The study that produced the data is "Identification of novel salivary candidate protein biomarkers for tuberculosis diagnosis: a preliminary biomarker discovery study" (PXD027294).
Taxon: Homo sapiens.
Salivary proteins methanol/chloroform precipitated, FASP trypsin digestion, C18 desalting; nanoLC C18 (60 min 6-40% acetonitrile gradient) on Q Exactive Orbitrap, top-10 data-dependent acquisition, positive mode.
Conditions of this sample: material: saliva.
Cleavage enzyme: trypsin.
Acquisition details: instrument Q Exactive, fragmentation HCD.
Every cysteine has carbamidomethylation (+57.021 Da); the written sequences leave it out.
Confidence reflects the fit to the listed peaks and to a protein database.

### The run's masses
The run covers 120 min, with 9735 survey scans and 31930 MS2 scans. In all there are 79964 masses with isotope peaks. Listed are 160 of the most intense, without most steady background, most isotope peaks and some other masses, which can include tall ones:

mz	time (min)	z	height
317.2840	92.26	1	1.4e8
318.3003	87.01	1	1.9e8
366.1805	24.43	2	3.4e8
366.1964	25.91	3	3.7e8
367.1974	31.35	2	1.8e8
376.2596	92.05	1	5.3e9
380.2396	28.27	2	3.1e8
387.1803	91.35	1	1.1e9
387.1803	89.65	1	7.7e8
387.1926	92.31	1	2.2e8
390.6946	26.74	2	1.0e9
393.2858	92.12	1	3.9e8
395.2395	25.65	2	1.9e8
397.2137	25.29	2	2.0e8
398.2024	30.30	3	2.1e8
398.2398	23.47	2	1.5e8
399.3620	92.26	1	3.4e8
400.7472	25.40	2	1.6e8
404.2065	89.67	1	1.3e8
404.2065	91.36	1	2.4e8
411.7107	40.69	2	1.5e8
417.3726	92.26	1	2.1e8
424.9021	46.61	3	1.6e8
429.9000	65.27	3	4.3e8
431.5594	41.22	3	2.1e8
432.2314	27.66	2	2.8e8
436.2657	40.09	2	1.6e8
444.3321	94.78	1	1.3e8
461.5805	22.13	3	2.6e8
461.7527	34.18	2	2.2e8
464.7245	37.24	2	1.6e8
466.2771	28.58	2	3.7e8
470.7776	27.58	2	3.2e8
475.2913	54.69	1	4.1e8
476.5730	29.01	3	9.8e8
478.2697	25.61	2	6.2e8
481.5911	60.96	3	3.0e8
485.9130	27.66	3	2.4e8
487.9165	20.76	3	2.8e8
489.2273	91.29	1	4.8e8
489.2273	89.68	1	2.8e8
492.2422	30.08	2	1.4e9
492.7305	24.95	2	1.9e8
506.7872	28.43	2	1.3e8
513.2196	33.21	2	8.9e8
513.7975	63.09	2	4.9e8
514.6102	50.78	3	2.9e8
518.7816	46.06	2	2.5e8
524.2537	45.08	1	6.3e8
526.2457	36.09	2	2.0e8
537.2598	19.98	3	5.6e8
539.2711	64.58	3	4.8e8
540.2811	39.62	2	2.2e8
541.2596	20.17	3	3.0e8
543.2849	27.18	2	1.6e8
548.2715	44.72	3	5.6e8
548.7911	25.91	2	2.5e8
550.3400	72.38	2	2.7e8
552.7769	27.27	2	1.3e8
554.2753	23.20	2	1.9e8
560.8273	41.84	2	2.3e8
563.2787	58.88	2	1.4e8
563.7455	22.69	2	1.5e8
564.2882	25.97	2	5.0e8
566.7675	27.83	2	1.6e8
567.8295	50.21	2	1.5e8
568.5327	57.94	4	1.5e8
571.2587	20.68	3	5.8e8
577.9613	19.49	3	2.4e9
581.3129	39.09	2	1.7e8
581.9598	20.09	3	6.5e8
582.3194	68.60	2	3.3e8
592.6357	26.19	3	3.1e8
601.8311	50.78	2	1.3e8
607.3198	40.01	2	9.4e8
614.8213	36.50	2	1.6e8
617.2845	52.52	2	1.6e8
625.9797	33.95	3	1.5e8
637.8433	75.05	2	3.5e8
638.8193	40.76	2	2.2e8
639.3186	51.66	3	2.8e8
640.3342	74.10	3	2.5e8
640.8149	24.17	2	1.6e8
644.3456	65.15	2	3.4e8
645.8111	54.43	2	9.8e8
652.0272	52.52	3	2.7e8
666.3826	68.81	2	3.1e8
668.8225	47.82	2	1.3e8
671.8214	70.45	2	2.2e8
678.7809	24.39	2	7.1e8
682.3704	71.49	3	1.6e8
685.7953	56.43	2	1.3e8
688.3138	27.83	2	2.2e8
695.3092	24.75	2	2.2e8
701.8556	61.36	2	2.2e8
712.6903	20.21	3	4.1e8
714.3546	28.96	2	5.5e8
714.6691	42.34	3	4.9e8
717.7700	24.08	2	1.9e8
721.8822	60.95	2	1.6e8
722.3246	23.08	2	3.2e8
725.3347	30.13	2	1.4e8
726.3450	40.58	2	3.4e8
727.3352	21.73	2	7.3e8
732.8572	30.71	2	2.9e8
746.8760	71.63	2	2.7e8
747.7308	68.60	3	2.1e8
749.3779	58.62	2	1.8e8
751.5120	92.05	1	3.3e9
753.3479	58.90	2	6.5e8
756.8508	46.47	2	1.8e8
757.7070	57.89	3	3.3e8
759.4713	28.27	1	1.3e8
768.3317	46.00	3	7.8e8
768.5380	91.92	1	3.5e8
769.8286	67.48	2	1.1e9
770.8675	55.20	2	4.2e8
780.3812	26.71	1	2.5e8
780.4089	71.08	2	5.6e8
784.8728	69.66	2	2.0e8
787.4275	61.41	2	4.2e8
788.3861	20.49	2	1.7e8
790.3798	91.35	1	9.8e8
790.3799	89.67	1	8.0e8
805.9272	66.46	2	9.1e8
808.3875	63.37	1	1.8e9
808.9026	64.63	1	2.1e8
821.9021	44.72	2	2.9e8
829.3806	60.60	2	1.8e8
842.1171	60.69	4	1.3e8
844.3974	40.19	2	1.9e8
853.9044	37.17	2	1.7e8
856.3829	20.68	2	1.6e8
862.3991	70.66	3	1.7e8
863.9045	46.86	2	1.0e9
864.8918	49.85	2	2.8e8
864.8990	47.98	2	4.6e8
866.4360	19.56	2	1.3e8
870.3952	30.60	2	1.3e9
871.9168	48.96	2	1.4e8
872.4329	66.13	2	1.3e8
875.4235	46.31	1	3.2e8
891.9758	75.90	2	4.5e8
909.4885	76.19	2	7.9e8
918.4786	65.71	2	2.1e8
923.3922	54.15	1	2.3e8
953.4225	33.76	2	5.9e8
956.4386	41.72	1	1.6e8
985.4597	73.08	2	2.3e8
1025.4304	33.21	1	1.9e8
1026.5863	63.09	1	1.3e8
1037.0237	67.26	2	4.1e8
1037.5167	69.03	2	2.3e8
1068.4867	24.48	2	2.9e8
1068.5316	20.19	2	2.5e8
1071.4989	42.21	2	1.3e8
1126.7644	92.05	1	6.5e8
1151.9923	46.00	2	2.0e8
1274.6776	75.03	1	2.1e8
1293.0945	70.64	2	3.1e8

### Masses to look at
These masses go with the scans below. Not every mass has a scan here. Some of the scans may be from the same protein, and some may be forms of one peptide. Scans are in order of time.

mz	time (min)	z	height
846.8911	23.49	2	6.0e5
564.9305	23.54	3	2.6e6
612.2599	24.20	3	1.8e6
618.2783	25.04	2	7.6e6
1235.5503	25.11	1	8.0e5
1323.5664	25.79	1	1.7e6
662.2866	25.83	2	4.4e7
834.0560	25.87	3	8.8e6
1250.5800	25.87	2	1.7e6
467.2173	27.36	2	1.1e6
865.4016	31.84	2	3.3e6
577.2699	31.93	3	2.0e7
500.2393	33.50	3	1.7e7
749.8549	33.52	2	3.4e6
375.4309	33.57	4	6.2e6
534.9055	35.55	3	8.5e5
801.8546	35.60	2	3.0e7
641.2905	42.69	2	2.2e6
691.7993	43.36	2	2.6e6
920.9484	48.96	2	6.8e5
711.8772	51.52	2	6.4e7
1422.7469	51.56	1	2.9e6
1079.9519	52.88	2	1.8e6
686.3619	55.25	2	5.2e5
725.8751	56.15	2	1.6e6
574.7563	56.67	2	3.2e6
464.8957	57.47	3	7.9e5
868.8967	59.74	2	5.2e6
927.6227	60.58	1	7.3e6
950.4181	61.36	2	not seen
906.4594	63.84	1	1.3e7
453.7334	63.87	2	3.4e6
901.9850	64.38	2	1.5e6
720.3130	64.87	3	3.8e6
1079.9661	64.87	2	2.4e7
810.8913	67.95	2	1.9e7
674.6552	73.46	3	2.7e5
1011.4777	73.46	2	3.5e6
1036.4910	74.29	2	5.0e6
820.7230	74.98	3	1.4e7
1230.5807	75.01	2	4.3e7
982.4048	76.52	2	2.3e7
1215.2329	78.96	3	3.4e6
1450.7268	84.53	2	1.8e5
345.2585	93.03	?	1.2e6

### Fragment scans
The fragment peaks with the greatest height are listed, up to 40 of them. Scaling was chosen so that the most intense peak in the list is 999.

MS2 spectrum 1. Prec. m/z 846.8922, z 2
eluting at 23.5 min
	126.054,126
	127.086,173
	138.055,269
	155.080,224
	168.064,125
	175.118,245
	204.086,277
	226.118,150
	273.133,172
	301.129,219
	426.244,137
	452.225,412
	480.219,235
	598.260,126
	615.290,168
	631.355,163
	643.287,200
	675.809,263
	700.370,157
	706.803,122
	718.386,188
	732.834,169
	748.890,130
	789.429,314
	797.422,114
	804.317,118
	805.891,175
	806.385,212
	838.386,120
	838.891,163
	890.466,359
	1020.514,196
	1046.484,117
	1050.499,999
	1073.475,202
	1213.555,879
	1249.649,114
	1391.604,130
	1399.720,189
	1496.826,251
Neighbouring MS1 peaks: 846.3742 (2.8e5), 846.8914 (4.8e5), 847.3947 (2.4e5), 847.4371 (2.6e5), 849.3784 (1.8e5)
Assigned peaks:
y1	175.118
y7	631.355
y8	718.386
y9	789.429
y10	890.466
y11	1050.499
y12	1213.555
y13(2+)	675.809
y14(2+)	732.834
b4	480.219
b5	643.287
y8-18	700.370
a4	452.225
a5	615.290
precursor-17(2+)	838.386
internal HY-28	273.133
internal HY	301.129
precursor-17(2+)+i	838.891
Best match: LDNHYCTASATAAAAR
Posterior probability: 99%
Other contenders: none in contention
Source protein: Mucin-5B (MUC5B, Q9HC84)

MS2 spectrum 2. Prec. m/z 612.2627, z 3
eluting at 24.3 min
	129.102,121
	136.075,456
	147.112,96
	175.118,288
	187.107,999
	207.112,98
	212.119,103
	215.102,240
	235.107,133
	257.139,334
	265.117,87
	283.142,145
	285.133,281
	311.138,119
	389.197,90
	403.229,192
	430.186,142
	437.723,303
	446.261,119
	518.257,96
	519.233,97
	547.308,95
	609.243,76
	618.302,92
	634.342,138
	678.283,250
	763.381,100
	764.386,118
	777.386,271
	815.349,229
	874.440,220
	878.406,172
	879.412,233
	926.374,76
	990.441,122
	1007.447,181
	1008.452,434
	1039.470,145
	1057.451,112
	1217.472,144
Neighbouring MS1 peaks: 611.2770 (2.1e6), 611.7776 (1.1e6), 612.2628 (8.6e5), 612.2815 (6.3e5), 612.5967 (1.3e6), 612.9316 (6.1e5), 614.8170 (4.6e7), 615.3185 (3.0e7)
Assigned peaks:
y1	175.118
y3	403.229
y4	518.257
y5	678.283
y6	815.349
y8	1057.451
y9	1217.472
y9(2+)	609.243
b2	285.133
b4	519.233
b5	618.302
y7-17	926.374
b3-18	430.186
a2	257.139
imm Y	136.075
Best match: HFYAVCNQHCDIDR
Posterior probability: 99%
Other contenders: none in contention
Source protein: Mucin-5B (MUC5B, Q9HC84)

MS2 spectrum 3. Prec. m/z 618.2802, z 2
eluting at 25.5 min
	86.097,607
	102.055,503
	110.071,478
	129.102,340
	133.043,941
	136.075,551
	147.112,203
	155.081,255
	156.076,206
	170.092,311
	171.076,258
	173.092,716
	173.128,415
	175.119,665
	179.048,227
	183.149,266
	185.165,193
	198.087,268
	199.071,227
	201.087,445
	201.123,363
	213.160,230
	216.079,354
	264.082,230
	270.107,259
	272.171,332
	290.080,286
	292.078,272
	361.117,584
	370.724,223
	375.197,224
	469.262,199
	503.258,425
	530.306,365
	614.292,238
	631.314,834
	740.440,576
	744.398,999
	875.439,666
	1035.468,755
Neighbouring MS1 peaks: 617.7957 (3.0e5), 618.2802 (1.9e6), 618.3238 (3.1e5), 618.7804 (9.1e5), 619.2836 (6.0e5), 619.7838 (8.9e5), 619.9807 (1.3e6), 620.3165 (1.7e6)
Assigned peaks:
y1	175.119
y3	375.197
y4	503.258
y5	631.314
y6	744.398
y7	875.439
y8	1035.468
b2	201.087
b3	361.117
y5-17	614.292
a2	173.092
internal CM-28	264.082
internal EC	290.080
internal CM	292.078
imm L/I	86.097
imm E	102.055
imm C(cam)	133.043
Best match: AECMLQQAER
Posterior probability: 99%
Other contenders: none in contention
Source protein: Plastin-2 (LCP1, P13796)

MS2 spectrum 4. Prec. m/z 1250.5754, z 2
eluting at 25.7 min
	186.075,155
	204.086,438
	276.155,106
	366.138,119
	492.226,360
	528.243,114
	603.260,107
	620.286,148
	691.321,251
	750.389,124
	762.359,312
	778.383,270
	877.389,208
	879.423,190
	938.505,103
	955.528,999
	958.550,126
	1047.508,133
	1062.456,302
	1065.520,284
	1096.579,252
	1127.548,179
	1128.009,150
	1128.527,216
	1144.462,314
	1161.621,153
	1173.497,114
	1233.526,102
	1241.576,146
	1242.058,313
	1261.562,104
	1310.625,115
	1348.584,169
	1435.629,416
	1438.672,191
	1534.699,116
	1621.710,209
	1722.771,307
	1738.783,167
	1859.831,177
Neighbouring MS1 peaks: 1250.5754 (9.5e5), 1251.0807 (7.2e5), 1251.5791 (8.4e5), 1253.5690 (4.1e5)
Assigned peaks:
y2	276.155
y4	492.226
y5	620.286
y6	691.321
y7	762.359
y8	877.389
y10	1062.456
y12	1261.562
y13	1348.584
y14	1435.629
y15	1534.699
y16	1621.710
y17	1722.771
y18	1859.831
b5	528.243
b7	778.383
b8	879.423
b10	1065.520
b13	1310.625
b14	1438.672
b17	1738.783
y5-17	603.260
y11-17	1173.497
y22-17(2+)	1128.009
b10-18	1047.508
a7	750.389
precursor-18(2+)	1241.576
precursor-17(2+)	1242.058
Best match: LDQGNLHTSVSSAQGQDAAQSEEK
Posterior probability: 99%
Other contenders: none in contention
Source protein: Cornulin (CRNN, Q9UBG3)

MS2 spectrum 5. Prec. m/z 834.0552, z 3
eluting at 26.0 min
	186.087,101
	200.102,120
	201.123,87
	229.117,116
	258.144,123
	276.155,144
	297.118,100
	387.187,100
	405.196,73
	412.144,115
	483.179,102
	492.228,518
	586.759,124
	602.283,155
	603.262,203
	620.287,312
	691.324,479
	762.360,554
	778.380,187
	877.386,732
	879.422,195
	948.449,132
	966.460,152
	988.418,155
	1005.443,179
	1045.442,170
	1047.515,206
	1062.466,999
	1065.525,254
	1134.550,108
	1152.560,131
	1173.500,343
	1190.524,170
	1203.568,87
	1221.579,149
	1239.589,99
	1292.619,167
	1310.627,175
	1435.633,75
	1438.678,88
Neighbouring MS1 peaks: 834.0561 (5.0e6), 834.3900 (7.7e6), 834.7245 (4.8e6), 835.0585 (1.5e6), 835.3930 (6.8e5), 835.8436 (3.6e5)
The same neutral mass as scan 4, at another charge and at about the same time. Shared peaks include scan 4's y2, y4, y5, y6, y7, y8, y10 and y14.
Assigned peaks:
y2	276.155
y3	405.196
y4	492.228
y5	620.287
y6	691.324
y7	762.360
y8	877.386
y9	1005.443
y10	1062.466
y11	1190.524
y14	1435.633
b2	229.117
b7	778.380
b8	879.422
b9	966.460
b10	1065.525
b11	1152.560
b12	1239.589
b13	1310.627
b14	1438.678
y2-18	258.144
y3-18	387.187
y5-17	603.262
y9-17	988.418
y10-17	1045.442
y11-17	1173.500
y11-18(2+)	586.759
b9-18	948.449
b10-18	1047.515
b11-18	1134.550
b12-18	1221.579
b13-18	1292.619
a2	201.123
internal QG	186.087
internal AQ	200.102
Best match: LDQGNLHTSVSSAQGQDAAQSEEK
Posterior probability: 99%
Other contenders: none in contention
Source protein: Cornulin (CRNN, Q9UBG3)

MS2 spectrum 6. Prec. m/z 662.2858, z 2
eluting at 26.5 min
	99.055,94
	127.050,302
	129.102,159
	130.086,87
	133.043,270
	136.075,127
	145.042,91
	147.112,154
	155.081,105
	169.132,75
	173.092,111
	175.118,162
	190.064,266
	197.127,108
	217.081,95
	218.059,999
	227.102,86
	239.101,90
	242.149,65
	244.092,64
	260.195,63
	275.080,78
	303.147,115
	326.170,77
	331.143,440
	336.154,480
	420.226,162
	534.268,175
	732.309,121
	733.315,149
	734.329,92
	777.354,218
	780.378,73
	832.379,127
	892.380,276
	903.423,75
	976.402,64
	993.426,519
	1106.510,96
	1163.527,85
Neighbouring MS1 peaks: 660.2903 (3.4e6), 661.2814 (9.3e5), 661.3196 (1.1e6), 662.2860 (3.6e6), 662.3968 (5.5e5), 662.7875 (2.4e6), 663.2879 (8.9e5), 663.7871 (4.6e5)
Assigned peaks:
y1	147.112
y2	260.195
y3	420.226
y4	534.268
y6	777.354
y7	892.380
y8	993.426
y9	1106.510
y10	1163.527
b2	218.059
b3	331.143
y1-18	129.102
y1-17	130.086
y8-17	976.402
a1	133.043
a2	190.064
a3	303.147
internal TD	217.081
internal NE	244.092
internal NC	275.080
Best match: CGLTDNENCLK
Posterior probability: 99%
Other contenders: none in contention
Source protein: Mucin-5B (MUC5B, Q9HC84)

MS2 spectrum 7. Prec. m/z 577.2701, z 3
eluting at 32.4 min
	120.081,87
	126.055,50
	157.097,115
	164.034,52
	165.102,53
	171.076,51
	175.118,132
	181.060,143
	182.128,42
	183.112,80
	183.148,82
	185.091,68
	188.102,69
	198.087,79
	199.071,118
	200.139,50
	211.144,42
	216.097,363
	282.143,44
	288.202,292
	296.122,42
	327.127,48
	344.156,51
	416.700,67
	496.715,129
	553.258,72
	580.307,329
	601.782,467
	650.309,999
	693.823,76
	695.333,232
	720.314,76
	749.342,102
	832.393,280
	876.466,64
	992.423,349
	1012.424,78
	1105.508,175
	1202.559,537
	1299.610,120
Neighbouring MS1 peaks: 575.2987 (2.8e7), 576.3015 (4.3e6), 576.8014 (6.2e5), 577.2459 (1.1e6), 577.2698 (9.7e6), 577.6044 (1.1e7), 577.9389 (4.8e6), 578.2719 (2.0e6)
Assigned peaks:
y1	175.118
y2	288.202
y4	580.307
y5	695.333
y6	832.393
y6(2+)	416.700
y7	992.423
y7(2+)	496.715
y8	1105.508
y8(2+)	553.258
y9	1202.559
y9(2+)	601.782
y10	1299.610
y10(2+)	650.309
y11(2+)	693.823
b2	216.097
b3	344.156
y4-17(2+)	282.143
y12-17(2+)	749.342
b2-18	198.087
b2-17	199.071
b3-17	327.127
a2	188.102
internal SP-28	157.097
internal PL-28	183.148
internal SP	185.091
internal PL	211.144
internal PPLCHD	720.314
Best match: SQQSPPLCHDYELR
Posterior probability: 99%
Other contenders: none in contention
Source protein: Mucin-5B (MUC5B, Q9HC84)

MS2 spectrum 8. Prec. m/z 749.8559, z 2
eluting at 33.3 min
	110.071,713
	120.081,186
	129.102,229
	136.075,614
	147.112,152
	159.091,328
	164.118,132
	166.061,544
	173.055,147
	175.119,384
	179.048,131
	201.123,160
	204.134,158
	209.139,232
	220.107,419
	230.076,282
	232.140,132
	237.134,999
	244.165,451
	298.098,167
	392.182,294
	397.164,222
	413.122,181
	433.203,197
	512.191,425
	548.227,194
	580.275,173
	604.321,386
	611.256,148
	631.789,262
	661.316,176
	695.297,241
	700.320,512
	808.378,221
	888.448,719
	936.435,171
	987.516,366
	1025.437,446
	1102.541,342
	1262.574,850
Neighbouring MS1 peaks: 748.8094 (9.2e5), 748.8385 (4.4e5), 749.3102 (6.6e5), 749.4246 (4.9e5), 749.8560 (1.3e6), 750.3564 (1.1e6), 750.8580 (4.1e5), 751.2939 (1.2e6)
Assigned peaks:
y1	175.119
y5	604.321
y7	888.448
y8	987.516
y9	1102.541
y10	1262.574
y10(2+)	631.789
y11(2+)	700.320
b2	237.134
b3	397.164
b4	512.191
b5	611.256
a2	209.139
internal HC	298.098
internal HCD	413.122
imm H	110.071
imm F	120.081
Best match: VHCDVHFGLVCR
Posterior probability: 99%
Other contenders: none in contention
Source protein: Mucin-5B (MUC5B, Q9HC84)

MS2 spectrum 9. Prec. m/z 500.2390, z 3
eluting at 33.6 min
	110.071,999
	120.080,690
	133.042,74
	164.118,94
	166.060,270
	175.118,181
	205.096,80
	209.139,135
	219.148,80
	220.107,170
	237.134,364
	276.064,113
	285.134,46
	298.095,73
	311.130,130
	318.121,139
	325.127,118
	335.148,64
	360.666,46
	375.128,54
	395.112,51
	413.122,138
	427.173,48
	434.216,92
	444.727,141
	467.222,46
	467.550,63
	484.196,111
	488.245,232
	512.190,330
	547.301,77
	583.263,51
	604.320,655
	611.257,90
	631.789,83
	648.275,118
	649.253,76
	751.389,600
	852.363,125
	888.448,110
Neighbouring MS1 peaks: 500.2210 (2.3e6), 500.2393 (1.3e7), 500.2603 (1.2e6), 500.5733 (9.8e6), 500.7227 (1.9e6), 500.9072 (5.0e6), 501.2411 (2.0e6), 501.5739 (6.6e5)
The same neutral mass as scan 8, at another charge and at about the same time. The peaks in common include scan 8's b2, b4, b5, y1, y5, y7 and y10(2+).
Assigned peaks:
y1	175.118
y2	335.148
y3	434.216
y4	547.301
y5	604.320
y6	751.389
y7	888.448
y7(2+)	444.727
y10(2+)	631.789
b2	237.134
b4	512.190
b5	611.257
y2-17	318.121
a2	209.139
a4	484.196
a5	583.263
internal FG	205.096
internal CD	276.064
internal HF	285.134
internal HC	298.095
internal HCD	413.122
imm H	110.071
imm F	120.080
imm C(cam)	133.042
Best match: VHCDVHFGLVCR
Posterior probability: 99%
Other contenders: none in contention
Source protein: Mucin-5B (MUC5B, Q9HC84)

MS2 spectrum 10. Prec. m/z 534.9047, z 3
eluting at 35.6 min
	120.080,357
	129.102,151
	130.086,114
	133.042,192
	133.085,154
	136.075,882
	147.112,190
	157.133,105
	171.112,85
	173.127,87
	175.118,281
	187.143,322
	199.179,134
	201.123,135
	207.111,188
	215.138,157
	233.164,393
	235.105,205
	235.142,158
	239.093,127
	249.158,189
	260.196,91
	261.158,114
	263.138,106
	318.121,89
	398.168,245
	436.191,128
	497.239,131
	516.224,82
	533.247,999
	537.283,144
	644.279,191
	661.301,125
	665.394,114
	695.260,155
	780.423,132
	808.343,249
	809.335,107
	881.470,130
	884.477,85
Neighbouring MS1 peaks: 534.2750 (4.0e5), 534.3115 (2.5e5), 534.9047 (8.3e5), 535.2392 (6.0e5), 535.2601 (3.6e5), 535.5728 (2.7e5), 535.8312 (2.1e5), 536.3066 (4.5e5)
Assigned peaks:
y1	175.118
y3	436.191
y4	533.247
y5	661.301
b2	235.105
b3	398.168
b4	497.239
y2-17	318.121
y4-17	516.224
y5-17	644.279
a2	207.111
internal YV-28	235.142
internal YV	263.138
imm C(cam)	133.042
imm Y	136.075
Best match: YAYVVDACQPTCR
Posterior probability: 99%
Other contenders: none in contention
Source protein: Mucin-5B (MUC5B, Q9HC84)

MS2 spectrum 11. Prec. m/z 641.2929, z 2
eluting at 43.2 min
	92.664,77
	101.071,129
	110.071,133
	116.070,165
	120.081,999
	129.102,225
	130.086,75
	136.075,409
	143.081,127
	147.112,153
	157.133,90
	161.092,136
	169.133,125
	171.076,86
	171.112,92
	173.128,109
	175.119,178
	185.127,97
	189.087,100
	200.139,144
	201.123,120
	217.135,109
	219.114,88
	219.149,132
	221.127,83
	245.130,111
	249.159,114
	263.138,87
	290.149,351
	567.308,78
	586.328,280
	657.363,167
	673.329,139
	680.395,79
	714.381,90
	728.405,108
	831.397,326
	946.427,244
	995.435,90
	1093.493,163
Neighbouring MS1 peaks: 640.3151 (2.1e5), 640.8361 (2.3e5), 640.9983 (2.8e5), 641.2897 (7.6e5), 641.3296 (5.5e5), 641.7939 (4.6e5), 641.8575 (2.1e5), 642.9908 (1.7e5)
Assigned peaks:
y1	175.119
y5	673.329
y7	831.397
y8	946.427
y9	1093.493
b2	189.087
b2-18	171.076
a2	161.092
imm F	120.081
imm Y	136.075
Best match: STFDGTSYTFR
Posterior probability: 99%
Other contenders: none in contention
Source protein: Mucin-5B (MUC5B, Q9HC84)

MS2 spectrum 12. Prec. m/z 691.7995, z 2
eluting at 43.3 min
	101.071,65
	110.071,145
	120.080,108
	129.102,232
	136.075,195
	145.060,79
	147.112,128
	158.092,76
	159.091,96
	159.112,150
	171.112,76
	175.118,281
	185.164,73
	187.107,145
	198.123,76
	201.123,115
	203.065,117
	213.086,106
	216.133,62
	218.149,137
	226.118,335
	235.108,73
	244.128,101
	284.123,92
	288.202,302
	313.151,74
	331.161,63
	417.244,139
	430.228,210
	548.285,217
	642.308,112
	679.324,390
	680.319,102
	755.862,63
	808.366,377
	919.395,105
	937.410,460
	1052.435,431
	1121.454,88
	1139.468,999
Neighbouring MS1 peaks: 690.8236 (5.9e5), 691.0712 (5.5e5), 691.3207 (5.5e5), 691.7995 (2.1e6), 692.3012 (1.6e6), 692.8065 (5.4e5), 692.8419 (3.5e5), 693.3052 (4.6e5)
Assigned peaks:
y1	175.118
y2	288.202
y3	417.244
y4	548.285
y5	679.324
y6	808.366
y7	937.410
y8	1052.435
y9	1139.468
b2	145.060
b3	244.128
b4	331.161
y1-17	158.092
y7-18	919.395
y9-18	1121.454
b3-18	226.118
b4-18	313.151
a3	216.133
internal SV-28	159.112
internal SV	187.107
internal SD	203.065
Best match: GSVSDEEMMELR
Posterior probability: 99%
Other contenders: none in contention
Source protein: Plastin-2 (LCP1, P13796)

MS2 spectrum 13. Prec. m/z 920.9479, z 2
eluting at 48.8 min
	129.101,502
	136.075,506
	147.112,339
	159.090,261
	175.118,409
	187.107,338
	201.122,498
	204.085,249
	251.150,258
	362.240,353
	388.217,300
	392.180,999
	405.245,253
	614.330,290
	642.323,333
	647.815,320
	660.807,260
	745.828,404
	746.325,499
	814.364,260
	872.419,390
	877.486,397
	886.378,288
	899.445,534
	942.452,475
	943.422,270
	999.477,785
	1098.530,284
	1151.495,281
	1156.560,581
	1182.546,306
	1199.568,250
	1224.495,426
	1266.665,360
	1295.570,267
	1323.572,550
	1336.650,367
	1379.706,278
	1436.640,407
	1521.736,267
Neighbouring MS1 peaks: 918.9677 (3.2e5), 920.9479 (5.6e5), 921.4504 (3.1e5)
Assigned peaks:
y1	147.112
y3	405.245
y10	1199.568
b3	392.180
b5	642.323
b7	814.364
b10	1224.495
b11	1323.572
b12	1436.640
y1-18	129.101
y3-17	388.217
y10-17	1182.546
a5	614.330
a11	1295.570
imm Y	136.075
Best match: LYDLHGDCSYVLSK[Carbamyl]K
Posterior probability: 90%
Other contenders: none in contention
Source protein: Mucin-5B (MUC5B, Q9HC84)

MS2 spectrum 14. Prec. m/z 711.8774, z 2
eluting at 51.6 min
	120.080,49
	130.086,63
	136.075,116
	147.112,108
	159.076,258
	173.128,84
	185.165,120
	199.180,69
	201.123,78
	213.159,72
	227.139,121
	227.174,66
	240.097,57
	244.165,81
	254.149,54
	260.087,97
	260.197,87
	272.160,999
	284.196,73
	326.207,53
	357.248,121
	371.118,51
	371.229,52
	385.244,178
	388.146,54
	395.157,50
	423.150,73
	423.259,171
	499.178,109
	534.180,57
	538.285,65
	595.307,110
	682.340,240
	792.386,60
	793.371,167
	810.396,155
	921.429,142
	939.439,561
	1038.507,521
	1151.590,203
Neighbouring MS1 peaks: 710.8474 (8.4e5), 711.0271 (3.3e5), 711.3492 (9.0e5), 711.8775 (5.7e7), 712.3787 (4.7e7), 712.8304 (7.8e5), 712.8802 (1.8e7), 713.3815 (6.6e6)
Assigned peaks:
y1	147.112
y2	260.197
y3	423.259
y4	538.285
y5	595.307
y6	682.340
y7	810.396
y8	939.439
y9	1038.507
y10	1151.590
b2	159.076
b3	272.160
b4	385.244
y1-17	130.086
y7-18	792.386
y7-17	793.371
y8-18	921.429
b3-18	254.149
a3	244.165
a4	357.248
internal LV-28	185.165
internal LL-28	199.180
internal LV	213.159
internal LL	227.174
internal SGD	260.087
internal GLL	284.196
internal QSGD	388.146
internal SGDY	423.150
imm Y	136.075
Best match: TGLLVEQSGDYIK
Posterior probability: 99%
Other contenders: none in contention
Source protein: Mucin-5B (MUC5B, Q9HC84)

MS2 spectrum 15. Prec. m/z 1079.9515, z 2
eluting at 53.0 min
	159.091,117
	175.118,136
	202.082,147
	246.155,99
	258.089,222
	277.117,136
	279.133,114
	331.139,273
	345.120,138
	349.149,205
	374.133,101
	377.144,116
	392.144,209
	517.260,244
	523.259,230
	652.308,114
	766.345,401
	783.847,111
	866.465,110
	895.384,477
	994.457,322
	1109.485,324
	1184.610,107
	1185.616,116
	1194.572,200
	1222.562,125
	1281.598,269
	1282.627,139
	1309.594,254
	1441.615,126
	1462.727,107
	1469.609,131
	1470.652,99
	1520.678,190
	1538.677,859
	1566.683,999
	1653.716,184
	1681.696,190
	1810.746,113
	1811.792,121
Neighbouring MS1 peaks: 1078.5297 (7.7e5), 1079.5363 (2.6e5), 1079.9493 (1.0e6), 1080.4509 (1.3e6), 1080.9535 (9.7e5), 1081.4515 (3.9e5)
Assigned peaks:
y1	175.118
y2	246.155
y4	523.259
y5	652.308
y6	766.345
y7	895.384
y8	994.457
y9	1109.485
y10	1222.562
y11	1309.594
y12	1469.609
y13	1566.683
y13(2+)	783.847
y14	1681.696
y15	1810.746
b2	202.082
b3	349.149
b3-18	331.139
internal PC	258.089
internal FE	277.117
internal PCS	345.120
internal FED-18	374.133
internal FED	392.144
Best match: NSFEDPCSLS[Formyl]VENENYAR
Posterior probability: 90%
Other contenders: none in contention
Source protein: Mucin-5B (MUC5B, Q9HC84)

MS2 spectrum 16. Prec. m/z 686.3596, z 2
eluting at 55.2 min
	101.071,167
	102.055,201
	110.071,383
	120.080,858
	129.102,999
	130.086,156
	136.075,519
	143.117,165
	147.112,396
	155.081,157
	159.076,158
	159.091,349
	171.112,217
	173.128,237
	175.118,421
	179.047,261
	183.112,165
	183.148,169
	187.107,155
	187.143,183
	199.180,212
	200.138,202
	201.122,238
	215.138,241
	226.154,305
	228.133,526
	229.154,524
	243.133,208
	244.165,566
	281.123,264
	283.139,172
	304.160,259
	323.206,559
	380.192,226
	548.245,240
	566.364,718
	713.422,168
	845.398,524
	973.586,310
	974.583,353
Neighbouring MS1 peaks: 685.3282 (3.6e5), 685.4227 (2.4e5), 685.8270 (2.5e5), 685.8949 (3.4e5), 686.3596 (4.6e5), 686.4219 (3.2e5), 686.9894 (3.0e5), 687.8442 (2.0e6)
Assigned peaks:
y1	175.118
y2	304.160
y7	845.398
b2	228.133
b3-18	323.206
a2	200.138
imm E	102.055
Best match: INLSVPDTIDER
Posterior probability: 60%
Other contenders: none in contention
Source protein: Plastin-2 (LCP1, P13796) (or a close relative), if the peptide is right

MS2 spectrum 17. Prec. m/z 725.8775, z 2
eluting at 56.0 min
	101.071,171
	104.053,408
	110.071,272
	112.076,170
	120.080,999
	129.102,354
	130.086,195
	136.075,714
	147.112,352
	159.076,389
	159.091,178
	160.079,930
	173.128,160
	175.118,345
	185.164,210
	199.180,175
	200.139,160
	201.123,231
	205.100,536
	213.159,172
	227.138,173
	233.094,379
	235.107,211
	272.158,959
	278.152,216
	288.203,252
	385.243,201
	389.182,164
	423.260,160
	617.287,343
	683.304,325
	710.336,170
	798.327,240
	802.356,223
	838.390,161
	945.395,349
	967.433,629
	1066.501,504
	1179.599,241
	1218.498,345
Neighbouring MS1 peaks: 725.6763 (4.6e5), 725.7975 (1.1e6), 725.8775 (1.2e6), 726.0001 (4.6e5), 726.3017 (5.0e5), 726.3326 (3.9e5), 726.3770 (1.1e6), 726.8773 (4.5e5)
Relative to scan 14, the neutral mass is about 28.00 Da heavier. Shared peaks include scan 14's b2, b3, b4, y1 and y3. Shifted by that mass: that scan's y6 to 710.336, y7 to 838.390, y8 to 967.433, y9 to 1066.501.
Assigned peaks:
y1	147.112
y3	423.260
y6	710.336
y7	838.390
y8	967.433
y9	1066.501
b2	159.076
b3	272.158
b4	385.243
y1-18	129.102
y1-17	130.086
imm Q	101.071
imm Y	136.075
Best match: TGLLVEQS[Formyl]GDYIK
Posterior probability: 85%
Other contenders: none in contention
Source protein: Mucin-5B (MUC5B, Q9HC84)

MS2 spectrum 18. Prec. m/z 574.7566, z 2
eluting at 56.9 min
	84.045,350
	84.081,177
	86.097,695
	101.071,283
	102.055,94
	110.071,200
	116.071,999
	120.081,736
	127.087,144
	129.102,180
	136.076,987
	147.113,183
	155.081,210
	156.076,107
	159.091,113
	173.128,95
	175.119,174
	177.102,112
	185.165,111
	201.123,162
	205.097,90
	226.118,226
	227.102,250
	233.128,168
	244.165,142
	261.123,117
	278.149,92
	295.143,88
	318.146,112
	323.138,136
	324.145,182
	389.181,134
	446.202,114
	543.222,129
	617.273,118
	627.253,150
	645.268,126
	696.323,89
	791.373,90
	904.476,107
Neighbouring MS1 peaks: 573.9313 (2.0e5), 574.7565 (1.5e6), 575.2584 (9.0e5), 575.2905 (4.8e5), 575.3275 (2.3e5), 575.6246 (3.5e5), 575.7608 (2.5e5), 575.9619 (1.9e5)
Assigned peaks:
y1	116.071
b2	205.097
b6	645.268
y2-18	226.118
y2-17	227.102
y3-18	389.181
b6-18	627.253
a2	177.102
a6	617.273
internal YGP	318.146
internal GPYQ	446.202
imm Q-17	84.045
imm Q	101.071
imm F	120.081
imm Y	136.076
Best match: FGYGYGPYQP
Posterior probability: 75%
Other contenders: none in contention
Source protein: Statherin (STATH, P02808), if the peptide is right

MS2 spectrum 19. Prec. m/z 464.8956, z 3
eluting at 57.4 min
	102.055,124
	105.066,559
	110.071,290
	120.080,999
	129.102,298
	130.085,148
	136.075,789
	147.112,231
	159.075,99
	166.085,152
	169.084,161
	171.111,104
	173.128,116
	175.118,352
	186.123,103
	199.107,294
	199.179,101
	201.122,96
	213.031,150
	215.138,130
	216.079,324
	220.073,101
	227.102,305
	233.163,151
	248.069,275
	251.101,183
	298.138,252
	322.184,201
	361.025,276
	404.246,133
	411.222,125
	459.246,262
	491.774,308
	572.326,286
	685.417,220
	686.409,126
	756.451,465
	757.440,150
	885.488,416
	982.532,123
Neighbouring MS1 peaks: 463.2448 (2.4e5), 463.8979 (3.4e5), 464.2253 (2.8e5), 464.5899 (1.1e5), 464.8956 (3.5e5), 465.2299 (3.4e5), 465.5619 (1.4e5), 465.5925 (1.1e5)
Assigned peaks:
y1	175.118
y2	322.184
y3	459.246
y4	572.326
y5	685.417
y6	756.451
y7	885.488
y8	982.532
y8(2+)	491.774
b2	248.069
a2	220.073
internal PE-28	199.107
internal PE	227.102
internal PEA	298.138
internal PEAL	411.222
imm E	102.055
imm H	110.071
imm F	120.080
imm Y	136.075
Best match: SCYPEALLHFR
Posterior probability: 99%
Other contenders: none in contention
Source protein: Legumain (LGMN, Q99538)

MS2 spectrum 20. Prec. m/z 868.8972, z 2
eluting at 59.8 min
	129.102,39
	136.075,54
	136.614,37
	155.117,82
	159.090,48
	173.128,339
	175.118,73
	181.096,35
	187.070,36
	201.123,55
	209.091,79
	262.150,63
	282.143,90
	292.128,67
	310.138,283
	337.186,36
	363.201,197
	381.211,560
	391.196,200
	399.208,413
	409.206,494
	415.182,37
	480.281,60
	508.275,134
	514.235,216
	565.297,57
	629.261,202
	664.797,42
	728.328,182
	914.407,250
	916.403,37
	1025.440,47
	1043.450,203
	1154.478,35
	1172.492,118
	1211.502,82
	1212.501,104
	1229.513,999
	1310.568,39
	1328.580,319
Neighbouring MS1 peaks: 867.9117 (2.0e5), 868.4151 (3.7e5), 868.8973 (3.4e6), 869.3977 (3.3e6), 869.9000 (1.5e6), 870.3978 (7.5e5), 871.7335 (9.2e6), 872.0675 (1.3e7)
Assigned peaks:
y1	175.118
y2	262.150
y3	399.208
y4	514.235
y5	629.261
y6	728.328
y7	914.407
y8	1043.450
y9	1172.492
y10	1229.513
y11	1328.580
y11(2+)	664.797
b2	209.091
b3	310.138
b4	409.206
b5	508.275
b6	565.297
y8-18	1025.440
y9-18	1154.478
y10-18	1211.502
y11-18	1310.568
b3-18	292.128
b4-18	391.196
a2	181.096
a3	282.143
a4	381.211
a5	480.281
internal TV-28	173.128
internal GE	187.070
internal TV	201.123
internal VGEE	415.182
imm W	159.090
y10-18+i	1212.501
Best match: [Gln->pyro-Glu]-QPTVVGEEWVDDHSR
Posterior probability: 99%
Other contenders: none in contention
Source protein: Cornulin (CRNN, Q9UBG3)

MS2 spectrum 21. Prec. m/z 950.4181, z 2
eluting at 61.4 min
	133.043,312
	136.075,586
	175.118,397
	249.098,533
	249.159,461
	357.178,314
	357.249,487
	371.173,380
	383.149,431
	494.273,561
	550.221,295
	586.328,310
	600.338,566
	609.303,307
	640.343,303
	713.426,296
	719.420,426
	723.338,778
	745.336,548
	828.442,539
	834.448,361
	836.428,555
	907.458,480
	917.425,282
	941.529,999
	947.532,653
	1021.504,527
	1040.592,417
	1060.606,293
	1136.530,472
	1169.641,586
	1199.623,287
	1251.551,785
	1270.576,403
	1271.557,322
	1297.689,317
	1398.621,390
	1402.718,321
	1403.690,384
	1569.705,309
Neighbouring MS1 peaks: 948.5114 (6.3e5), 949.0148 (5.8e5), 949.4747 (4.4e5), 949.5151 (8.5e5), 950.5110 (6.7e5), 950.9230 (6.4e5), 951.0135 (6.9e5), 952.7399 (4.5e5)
Assigned peaks:
y1	175.118
y4	494.273
y5	609.303
y6	723.338
y7	836.428
y8	907.458
y9	1021.504
y10	1136.530
y11	1251.551
y12	1398.621
y14	1569.705
imm C(cam)	133.043
Best match: GLCGNFDDNAINDFATR
Posterior probability: 99%
Other contenders: none in contention
Source protein: Mucin-5B (MUC5B, Q9HC84)

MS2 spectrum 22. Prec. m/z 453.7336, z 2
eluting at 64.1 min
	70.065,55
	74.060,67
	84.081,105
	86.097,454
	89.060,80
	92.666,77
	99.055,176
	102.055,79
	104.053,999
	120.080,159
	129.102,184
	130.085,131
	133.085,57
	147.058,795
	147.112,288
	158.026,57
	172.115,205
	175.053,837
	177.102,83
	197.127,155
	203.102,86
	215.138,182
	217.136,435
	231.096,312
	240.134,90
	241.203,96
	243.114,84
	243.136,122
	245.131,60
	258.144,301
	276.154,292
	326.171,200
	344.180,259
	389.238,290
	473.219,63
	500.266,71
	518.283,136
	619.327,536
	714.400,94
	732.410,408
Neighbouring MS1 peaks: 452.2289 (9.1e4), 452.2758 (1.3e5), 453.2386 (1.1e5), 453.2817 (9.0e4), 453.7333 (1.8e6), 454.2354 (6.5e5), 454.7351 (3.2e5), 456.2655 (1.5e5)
Assigned peaks:
y1	147.112
y2	276.154
y3	389.238
y4	518.283
y5	619.327
y6	732.410
b1	175.053
y1-18	129.102
y1-17	130.085
y2-18	258.144
y4-18	500.266
y6-18	714.400
a1	147.058
internal LT-18	197.127
internal TE-28	203.102
internal LT	215.138
internal TE	231.096
internal LTE-18	326.171
internal LTE	344.180
internal TELE	473.219
imm T	74.060
imm K-17	84.081
imm L/I	86.097
imm E	102.055
imm M	104.053
Best match: [Carbamyl]-MLTELEK
Posterior probability: 90%
Other contenders: none in contention
Source protein: Protein S100-A8 (S100A8, P05109)

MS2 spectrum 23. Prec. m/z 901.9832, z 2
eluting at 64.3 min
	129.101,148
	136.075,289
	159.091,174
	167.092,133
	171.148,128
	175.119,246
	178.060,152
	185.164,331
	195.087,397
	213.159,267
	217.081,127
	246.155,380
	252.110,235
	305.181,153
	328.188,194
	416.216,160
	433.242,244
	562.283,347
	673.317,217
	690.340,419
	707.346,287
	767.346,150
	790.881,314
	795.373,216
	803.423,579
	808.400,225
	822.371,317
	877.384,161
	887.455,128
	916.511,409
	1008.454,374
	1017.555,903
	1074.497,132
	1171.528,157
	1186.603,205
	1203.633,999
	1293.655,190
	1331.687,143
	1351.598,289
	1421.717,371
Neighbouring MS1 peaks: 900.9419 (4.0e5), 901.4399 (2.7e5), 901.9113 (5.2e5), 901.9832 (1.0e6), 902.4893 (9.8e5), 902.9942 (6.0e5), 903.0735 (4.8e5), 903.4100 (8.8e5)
Assigned peaks: -
Best match: no confident match

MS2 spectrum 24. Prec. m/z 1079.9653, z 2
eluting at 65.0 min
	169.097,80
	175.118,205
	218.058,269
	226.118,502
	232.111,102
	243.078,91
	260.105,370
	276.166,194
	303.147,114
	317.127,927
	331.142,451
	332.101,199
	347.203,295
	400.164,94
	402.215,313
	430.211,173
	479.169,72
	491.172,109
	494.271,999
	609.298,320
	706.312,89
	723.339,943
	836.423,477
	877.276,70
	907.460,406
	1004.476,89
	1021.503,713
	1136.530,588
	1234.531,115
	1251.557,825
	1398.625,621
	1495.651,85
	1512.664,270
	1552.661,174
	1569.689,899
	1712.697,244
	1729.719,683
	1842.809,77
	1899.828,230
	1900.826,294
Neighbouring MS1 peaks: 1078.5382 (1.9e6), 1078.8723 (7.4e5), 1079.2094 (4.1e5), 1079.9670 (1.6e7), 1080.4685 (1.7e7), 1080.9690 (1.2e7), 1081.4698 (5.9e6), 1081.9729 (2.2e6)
Compared with scan 21, this peptide measures about 259.09 Da heavier. The peaks in common include scan 21's y6, y7, y8, y9, y10, y11, y12 and y14.
Assigned peaks:
y1	175.118
y2	276.166
y3	347.203
y4	494.271
y5	609.298
y6	723.339
y7	836.423
y8	907.460
y9	1021.503
y10	1136.530
y11	1251.557
y12	1398.625
y13	1512.664
y14	1569.689
y15	1729.719
y16	1842.809
y17	1899.828
b2	260.105
b3	317.127
b4	430.211
y6-17	706.312
y9-17	1004.476
y11-17	1234.531
y13-17	1495.651
y14-17	1552.661
y15-17	1712.697
a2	232.111
a4	402.215
internal CG	218.058
internal CGL	331.142
internal CGN	332.101
internal CGNF	479.169
internal CGLC	491.172
y17+i	1900.826
Best match: VCGLCGNFDDNAINDFATR
Posterior probability: 99%
Other contenders: none in contention
Source protein: Mucin-5B (MUC5B, Q9HC84)

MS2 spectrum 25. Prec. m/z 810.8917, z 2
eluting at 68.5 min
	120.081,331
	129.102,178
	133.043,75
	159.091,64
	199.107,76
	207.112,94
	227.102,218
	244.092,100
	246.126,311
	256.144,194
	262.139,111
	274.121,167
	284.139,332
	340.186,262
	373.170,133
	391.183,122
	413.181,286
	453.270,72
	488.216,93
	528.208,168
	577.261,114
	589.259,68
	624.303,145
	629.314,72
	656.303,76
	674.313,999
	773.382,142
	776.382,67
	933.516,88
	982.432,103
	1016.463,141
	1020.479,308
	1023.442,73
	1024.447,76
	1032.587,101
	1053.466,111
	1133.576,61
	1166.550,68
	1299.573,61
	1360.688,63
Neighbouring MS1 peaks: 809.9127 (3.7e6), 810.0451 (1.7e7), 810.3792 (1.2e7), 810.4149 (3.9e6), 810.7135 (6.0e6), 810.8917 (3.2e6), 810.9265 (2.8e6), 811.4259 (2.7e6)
Assigned peaks:
y9	1020.479
y10	1133.576
b2	274.121
b4	488.216
y1-18	129.102
a1	133.043
a2	246.126
Best match: CLVDLPGLEGCYPK
Posterior probability: 60%
Other contenders: none in contention
Source protein: Mucin-5B (MUC5B, Q9HC84), if the peptide is right

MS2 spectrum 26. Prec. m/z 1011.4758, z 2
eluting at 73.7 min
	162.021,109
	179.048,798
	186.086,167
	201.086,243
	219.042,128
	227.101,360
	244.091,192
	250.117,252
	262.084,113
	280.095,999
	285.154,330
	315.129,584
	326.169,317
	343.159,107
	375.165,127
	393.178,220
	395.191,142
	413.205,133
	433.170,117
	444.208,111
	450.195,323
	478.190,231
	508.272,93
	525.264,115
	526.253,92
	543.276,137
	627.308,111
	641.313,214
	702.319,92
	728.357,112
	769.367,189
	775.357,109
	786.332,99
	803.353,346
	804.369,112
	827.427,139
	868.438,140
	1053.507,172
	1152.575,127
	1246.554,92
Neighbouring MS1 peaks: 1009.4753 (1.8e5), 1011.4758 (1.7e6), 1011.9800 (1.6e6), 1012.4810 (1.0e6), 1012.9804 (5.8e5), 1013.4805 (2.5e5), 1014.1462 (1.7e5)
Assigned peaks:
y1	179.048
y2	280.095
y3	393.178
b2	201.086
b3	315.129
b4	478.190
b7	803.353
b11	1246.554
y2-18	262.084
y3-18	375.165
b7-17	786.332
a4	450.195
a7	775.357
internal GQ	186.086
internal PE	227.101
internal EN	244.091
internal QVG	285.154
internal PEV	326.169
internal DQV	343.159
internal SIDQ	444.208
internal PEVSID	641.313
Best match: AENYPEVSIDQVGQVLTC
Posterior probability: 90%
Other contenders: none in contention
Source protein: Mucin-5B (MUC5B, Q9HC84)

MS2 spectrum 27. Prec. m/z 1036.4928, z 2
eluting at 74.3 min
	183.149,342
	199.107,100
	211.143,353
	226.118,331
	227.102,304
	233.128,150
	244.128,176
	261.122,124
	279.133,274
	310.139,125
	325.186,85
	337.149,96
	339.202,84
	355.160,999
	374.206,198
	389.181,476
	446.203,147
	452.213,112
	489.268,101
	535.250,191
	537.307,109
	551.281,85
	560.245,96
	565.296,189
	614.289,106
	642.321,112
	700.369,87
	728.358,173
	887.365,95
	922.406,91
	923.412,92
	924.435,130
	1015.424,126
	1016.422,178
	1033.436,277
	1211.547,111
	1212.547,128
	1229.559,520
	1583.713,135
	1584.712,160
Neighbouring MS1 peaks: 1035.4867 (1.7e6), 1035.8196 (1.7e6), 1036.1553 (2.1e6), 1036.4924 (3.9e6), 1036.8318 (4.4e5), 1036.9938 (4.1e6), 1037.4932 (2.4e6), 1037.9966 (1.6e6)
Assigned peaks:
y2	279.133
y4	489.268
b9	1033.436
b11	1229.559
b14	1583.713
y2-18	261.122
y3-18	374.206
y6-18	728.358
b8-18	887.365
b9-18	1015.424
b11-18	1211.547
internal QPV	325.186
internal PEQ-18	337.149
internal QPL	339.202
internal PEQ	355.160
internal PYQ	389.181
internal GPYQ	446.203
internal PEQP	452.213
internal PVPEQ	551.281
internal PEQPL	565.296
b11-18+i	1212.547
b14+i	1584.712
Best match: FGYGYGPYQPVPEQPLYP
Posterior probability: 60%
Other contenders: none in contention
Source protein: Statherin (STATH, P02808), if the peptide is right

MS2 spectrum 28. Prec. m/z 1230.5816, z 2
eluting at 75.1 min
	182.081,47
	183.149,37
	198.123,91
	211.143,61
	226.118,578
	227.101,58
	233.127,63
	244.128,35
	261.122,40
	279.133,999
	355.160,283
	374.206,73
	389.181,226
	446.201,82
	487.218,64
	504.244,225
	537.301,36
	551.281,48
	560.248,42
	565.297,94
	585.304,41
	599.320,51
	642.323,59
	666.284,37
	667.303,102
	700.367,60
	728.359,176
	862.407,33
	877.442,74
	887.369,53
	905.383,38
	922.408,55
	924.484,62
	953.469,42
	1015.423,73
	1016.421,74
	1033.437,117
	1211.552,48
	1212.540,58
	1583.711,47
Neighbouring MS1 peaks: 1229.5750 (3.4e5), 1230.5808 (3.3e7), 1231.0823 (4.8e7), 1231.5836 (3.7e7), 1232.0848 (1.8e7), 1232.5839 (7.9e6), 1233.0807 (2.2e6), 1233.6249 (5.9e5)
Assigned peaks:
y1	182.081
y2	279.133
y4	504.244
y5	667.303
y7	877.442
b8	905.383
b9	1033.437
b14	1583.711
y2-18	261.122
y3-18	389.181
y4-17	487.218
b8-18	887.369
b9-18	1015.423
b11-18	1211.552
b11-17	1212.540
internal PL-28	183.149
internal QP-28	198.123
internal PL	211.143
internal QP	226.118
internal PE	227.101
internal PEQ	355.160
internal PLY	374.206
internal GPYQ	446.201
internal PVPEQ	551.281
internal PEQPL	565.297
internal PYQPV	585.304
internal PLYPQ	599.320
internal PEQPLY	728.359
b9-18+i	1016.421
Best match: FGYGYGPYQPVPEQPLYPQPY
Posterior probability: 90%
Other contenders: none in contention
Source protein: Statherin (STATH, P02808)

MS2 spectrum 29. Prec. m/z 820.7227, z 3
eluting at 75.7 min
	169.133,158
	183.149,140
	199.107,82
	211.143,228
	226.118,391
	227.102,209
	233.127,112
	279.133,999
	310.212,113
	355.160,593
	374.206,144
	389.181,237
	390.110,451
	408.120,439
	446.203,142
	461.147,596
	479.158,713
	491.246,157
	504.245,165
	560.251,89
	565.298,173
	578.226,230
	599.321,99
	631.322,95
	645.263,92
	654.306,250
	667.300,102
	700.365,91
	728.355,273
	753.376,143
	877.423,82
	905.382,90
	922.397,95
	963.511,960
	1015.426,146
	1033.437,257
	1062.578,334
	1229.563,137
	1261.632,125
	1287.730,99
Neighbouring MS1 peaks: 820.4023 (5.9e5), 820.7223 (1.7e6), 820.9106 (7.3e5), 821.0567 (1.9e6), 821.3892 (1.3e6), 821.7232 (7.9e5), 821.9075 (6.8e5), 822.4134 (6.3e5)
Same neutral mass as scan 28, in a different charge state. The peaks in common include that scan's b8, b9, y2, y4 and y5.
Assigned peaks:
y2	279.133
y4	504.245
y5	667.300
b6	645.263
b8	905.382
b9	1033.437
b11	1229.563
y3-18	389.181
b9-18	1015.426
Best match: FGYGYGPYQPVPEQPLYPQPY
Posterior probability: 90%
Other contenders: none in contention
Source protein: Statherin (STATH, P02808)

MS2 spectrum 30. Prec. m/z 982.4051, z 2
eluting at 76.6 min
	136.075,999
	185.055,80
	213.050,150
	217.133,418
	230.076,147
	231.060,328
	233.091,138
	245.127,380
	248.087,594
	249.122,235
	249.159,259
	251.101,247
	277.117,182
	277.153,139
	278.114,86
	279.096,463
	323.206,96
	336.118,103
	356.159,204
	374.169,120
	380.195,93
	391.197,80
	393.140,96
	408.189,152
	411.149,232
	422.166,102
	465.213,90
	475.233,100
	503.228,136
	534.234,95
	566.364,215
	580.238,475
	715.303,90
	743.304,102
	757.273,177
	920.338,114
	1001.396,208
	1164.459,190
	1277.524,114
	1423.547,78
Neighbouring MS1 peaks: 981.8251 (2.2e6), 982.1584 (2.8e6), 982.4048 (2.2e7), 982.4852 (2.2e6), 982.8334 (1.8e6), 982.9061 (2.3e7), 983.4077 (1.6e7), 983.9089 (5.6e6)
Assigned peaks:
y2	248.087
y3	411.149
b2	277.117
b3	374.169
y2-18	230.076
y2-17	231.060
y3-18	393.140
b3-18	356.159
b4-18	503.228
b8-18	1001.396
b12-17	1423.547
a2	249.122
internal FP-28	217.133
internal FP	245.127
internal YL-28	249.159
internal DY-28	251.101
internal YL	277.153
internal NY	278.114
internal DY	279.096
internal YGD	336.118
internal NYL	391.197
internal PFY	408.189
internal YGSN	422.166
internal PFYG	465.213
internal PFYGD	580.238
internal PFYGDY	743.304
imm Y	136.075
Best match: EFPFYGDYGSNYLYDN
Posterior probability: 90%
Other contenders: none in contention
Source protein: Histatin-1 (HTN1, P15515)

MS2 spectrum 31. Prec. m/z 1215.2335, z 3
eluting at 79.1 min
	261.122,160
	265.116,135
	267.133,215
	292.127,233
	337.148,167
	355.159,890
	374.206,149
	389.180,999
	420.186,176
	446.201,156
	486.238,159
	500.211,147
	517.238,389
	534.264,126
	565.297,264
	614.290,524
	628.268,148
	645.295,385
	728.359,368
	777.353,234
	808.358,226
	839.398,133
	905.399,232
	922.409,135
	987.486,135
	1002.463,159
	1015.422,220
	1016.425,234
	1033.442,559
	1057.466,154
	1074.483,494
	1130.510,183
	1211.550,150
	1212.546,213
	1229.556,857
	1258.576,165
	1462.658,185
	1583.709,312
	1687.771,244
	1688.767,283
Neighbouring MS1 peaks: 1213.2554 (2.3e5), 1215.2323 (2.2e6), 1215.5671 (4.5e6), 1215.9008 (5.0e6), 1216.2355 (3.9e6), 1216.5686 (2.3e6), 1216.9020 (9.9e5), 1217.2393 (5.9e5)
Against scan 28, the neutral mass is about 1183.53 Da heavier. Recurring here: that scan's b9 and b14. Shifted by that mass: that scan's y2 to 1462.658 (y11 here), y4 to 1687.771 (y13 here).
Assigned peaks:
y2	267.133
y8	1074.483
y11	1462.658
y13	1687.771
b9	1033.442
b11	1229.556
b14	1583.709
y8-17	1057.466
b9-18	1015.422
b11-18	1211.550
internal PEQ-18	337.148
internal PEQ	355.159
internal PLY	374.206
internal PYQ	389.180
internal QYQ	420.186
internal GPYQ	446.201
internal QPYQ	517.238
internal PEQPL	565.297
internal PQPYQ	614.290
internal PQYQQ	645.295
internal PEQPLY	728.359
internal PYQPQY	777.353
internal PQYQQY	808.358
b9-18+i	1016.425
b11-18+i	1212.546
y13+i	1688.767
Best match: FGYGYGPYQPVPEQPLYPQPYQPQYQQYTF
Posterior probability: 90%
Other contenders: none in contention
Source protein: Statherin (STATH, P02808)

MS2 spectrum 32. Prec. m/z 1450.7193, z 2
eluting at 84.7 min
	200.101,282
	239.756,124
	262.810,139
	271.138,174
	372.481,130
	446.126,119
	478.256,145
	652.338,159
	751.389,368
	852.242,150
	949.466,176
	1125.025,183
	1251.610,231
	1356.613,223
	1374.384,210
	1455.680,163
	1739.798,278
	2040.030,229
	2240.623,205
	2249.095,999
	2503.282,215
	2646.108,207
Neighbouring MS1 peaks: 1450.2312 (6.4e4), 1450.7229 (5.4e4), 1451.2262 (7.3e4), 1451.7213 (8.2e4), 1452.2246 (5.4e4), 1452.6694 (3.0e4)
Assigned peaks:
y6	751.389
y15	1739.798
y20	2249.095
y20(2+)	1125.025
y23(2+)	1251.610
b2	200.101
b3	271.138
b7	652.338
Best match: AQAQPGVPLGELGQ[Deamidated]VVECSLDFGLVCR
Posterior probability: 40%
Other contenders: none in contention
Source protein: Mucin-5B (MUC5B, Q9HC84), if the peptide is right

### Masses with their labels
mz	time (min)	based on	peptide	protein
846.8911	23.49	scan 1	LDNHYCTASATAAAAR	MUC5B
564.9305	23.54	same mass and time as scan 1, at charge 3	LDNHYCTASATAAAAR	MUC5B
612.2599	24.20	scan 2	HFYAVCNQHCDIDR	MUC5B
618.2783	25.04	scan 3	AECMLQQAER	LCP1
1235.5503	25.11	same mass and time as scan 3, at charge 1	AECMLQQAER	LCP1
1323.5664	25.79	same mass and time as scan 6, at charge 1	CGLTDNENCLK	MUC5B
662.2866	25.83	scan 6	CGLTDNENCLK	MUC5B
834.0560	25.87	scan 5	LDQGNLHTSVSSAQGQDAAQSEEK	CRNN
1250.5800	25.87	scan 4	LDQGNLHTSVSSAQGQDAAQSEEK	CRNN
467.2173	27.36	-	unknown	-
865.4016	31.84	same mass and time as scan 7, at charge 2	SQQSPPLCHDYELR	MUC5B
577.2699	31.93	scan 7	SQQSPPLCHDYELR	MUC5B
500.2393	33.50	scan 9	VHCDVHFGLVCR	MUC5B
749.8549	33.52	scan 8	VHCDVHFGLVCR	MUC5B
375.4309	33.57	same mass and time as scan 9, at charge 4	VHCDVHFGLVCR	MUC5B
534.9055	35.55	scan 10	YAYVVDACQPTCR	MUC5B
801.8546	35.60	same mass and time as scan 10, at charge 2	YAYVVDACQPTCR	MUC5B
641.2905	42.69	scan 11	STFDGTSYTFR	MUC5B
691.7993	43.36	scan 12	GSVSDEEMMELR	LCP1
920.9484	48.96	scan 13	LYDLHGDCSYVLSK[Carbamyl]K	MUC5B
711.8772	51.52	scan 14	TGLLVEQSGDYIK	MUC5B
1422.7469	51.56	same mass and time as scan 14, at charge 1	TGLLVEQSGDYIK	MUC5B
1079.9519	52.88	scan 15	NSFEDPCSLS[Formyl]VENENYAR	MUC5B
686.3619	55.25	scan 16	INLSVPDTIDER (uncertain)	LCP1 (or a close relative), if the peptide is right
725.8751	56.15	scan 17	TGLLVEQS[Formyl]GDYIK	MUC5B
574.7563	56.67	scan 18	FGYGYGPYQP (uncertain)	STATH, if the peptide is right
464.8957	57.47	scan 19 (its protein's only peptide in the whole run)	SCYPEALLHFR	LGMN (rests on one peptide)
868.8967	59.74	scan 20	[Gln->pyro-Glu]-QPTVVGEEWVDDHSR	CRNN
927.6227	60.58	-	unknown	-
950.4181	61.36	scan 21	GLCGNFDDNAINDFATR	MUC5B
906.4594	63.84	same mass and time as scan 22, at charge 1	[Carbamyl]-MLTELEK	S100A8
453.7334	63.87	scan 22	[Carbamyl]-MLTELEK	S100A8
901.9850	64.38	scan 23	unknown	-
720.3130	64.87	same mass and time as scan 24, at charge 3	VCGLCGNFDDNAINDFATR	MUC5B
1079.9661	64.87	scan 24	VCGLCGNFDDNAINDFATR	MUC5B
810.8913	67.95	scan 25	CLVDLPGLEGCYPK (uncertain)	MUC5B, if the peptide is right
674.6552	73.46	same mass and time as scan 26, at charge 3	AENYPEVSIDQVGQVLTC	MUC5B
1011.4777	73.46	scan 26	AENYPEVSIDQVGQVLTC	MUC5B
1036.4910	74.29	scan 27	FGYGYGPYQPVPEQPLYP (uncertain)	STATH, if the peptide is right
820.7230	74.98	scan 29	FGYGYGPYQPVPEQPLYPQPY	STATH
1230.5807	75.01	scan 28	FGYGYGPYQPVPEQPLYPQPY	STATH
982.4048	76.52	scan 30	EFPFYGDYGSNYLYDN	HTN1
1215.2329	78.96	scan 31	FGYGYGPYQPVPEQPLYPQPYQPQYQQYTF	STATH
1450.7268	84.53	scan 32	AQAQPGVPLGELGQ[Deamidated]VVECSLDFGLVCR (only a guess)	MUC5B, if the peptide is right
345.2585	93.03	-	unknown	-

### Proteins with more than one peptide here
- Scans 1, 2, 6, 7, 8, 9, 10, 11, 13, 14, 15, 17, 21, 24 and 26: 13 peptides of Mucin-5B (MUC5B, Q9HC84). These scans cover residues 162-174, 440-454, 469-479, 602-619, 701-713, 1022-1040, 1410-1423, 1566-1577, 1832-1849, 4968-4981, 5084-5094 and 5116-5131 of its 5762 residues. Scans 25 and 32 may belong here too.
- Scans 3 and 12: 2 peptides of Plastin-2 (LCP1, P13796). These scans cover residues 4-15 and 334-343 of its 627 residues. Scan 16 may belong here too.
- Scans 4, 5 and 20: 2 peptides of Cornulin (CRNN, Q9UBG3). These scans cover residues 434-448 and 455-478 of its 495 residues.
- Scans 28, 29 and 31: 2 peptides of Statherin (STATH, P02808). These scans cover residues 33-62 of its 62 residues. Scans 18 and 27 may belong here too.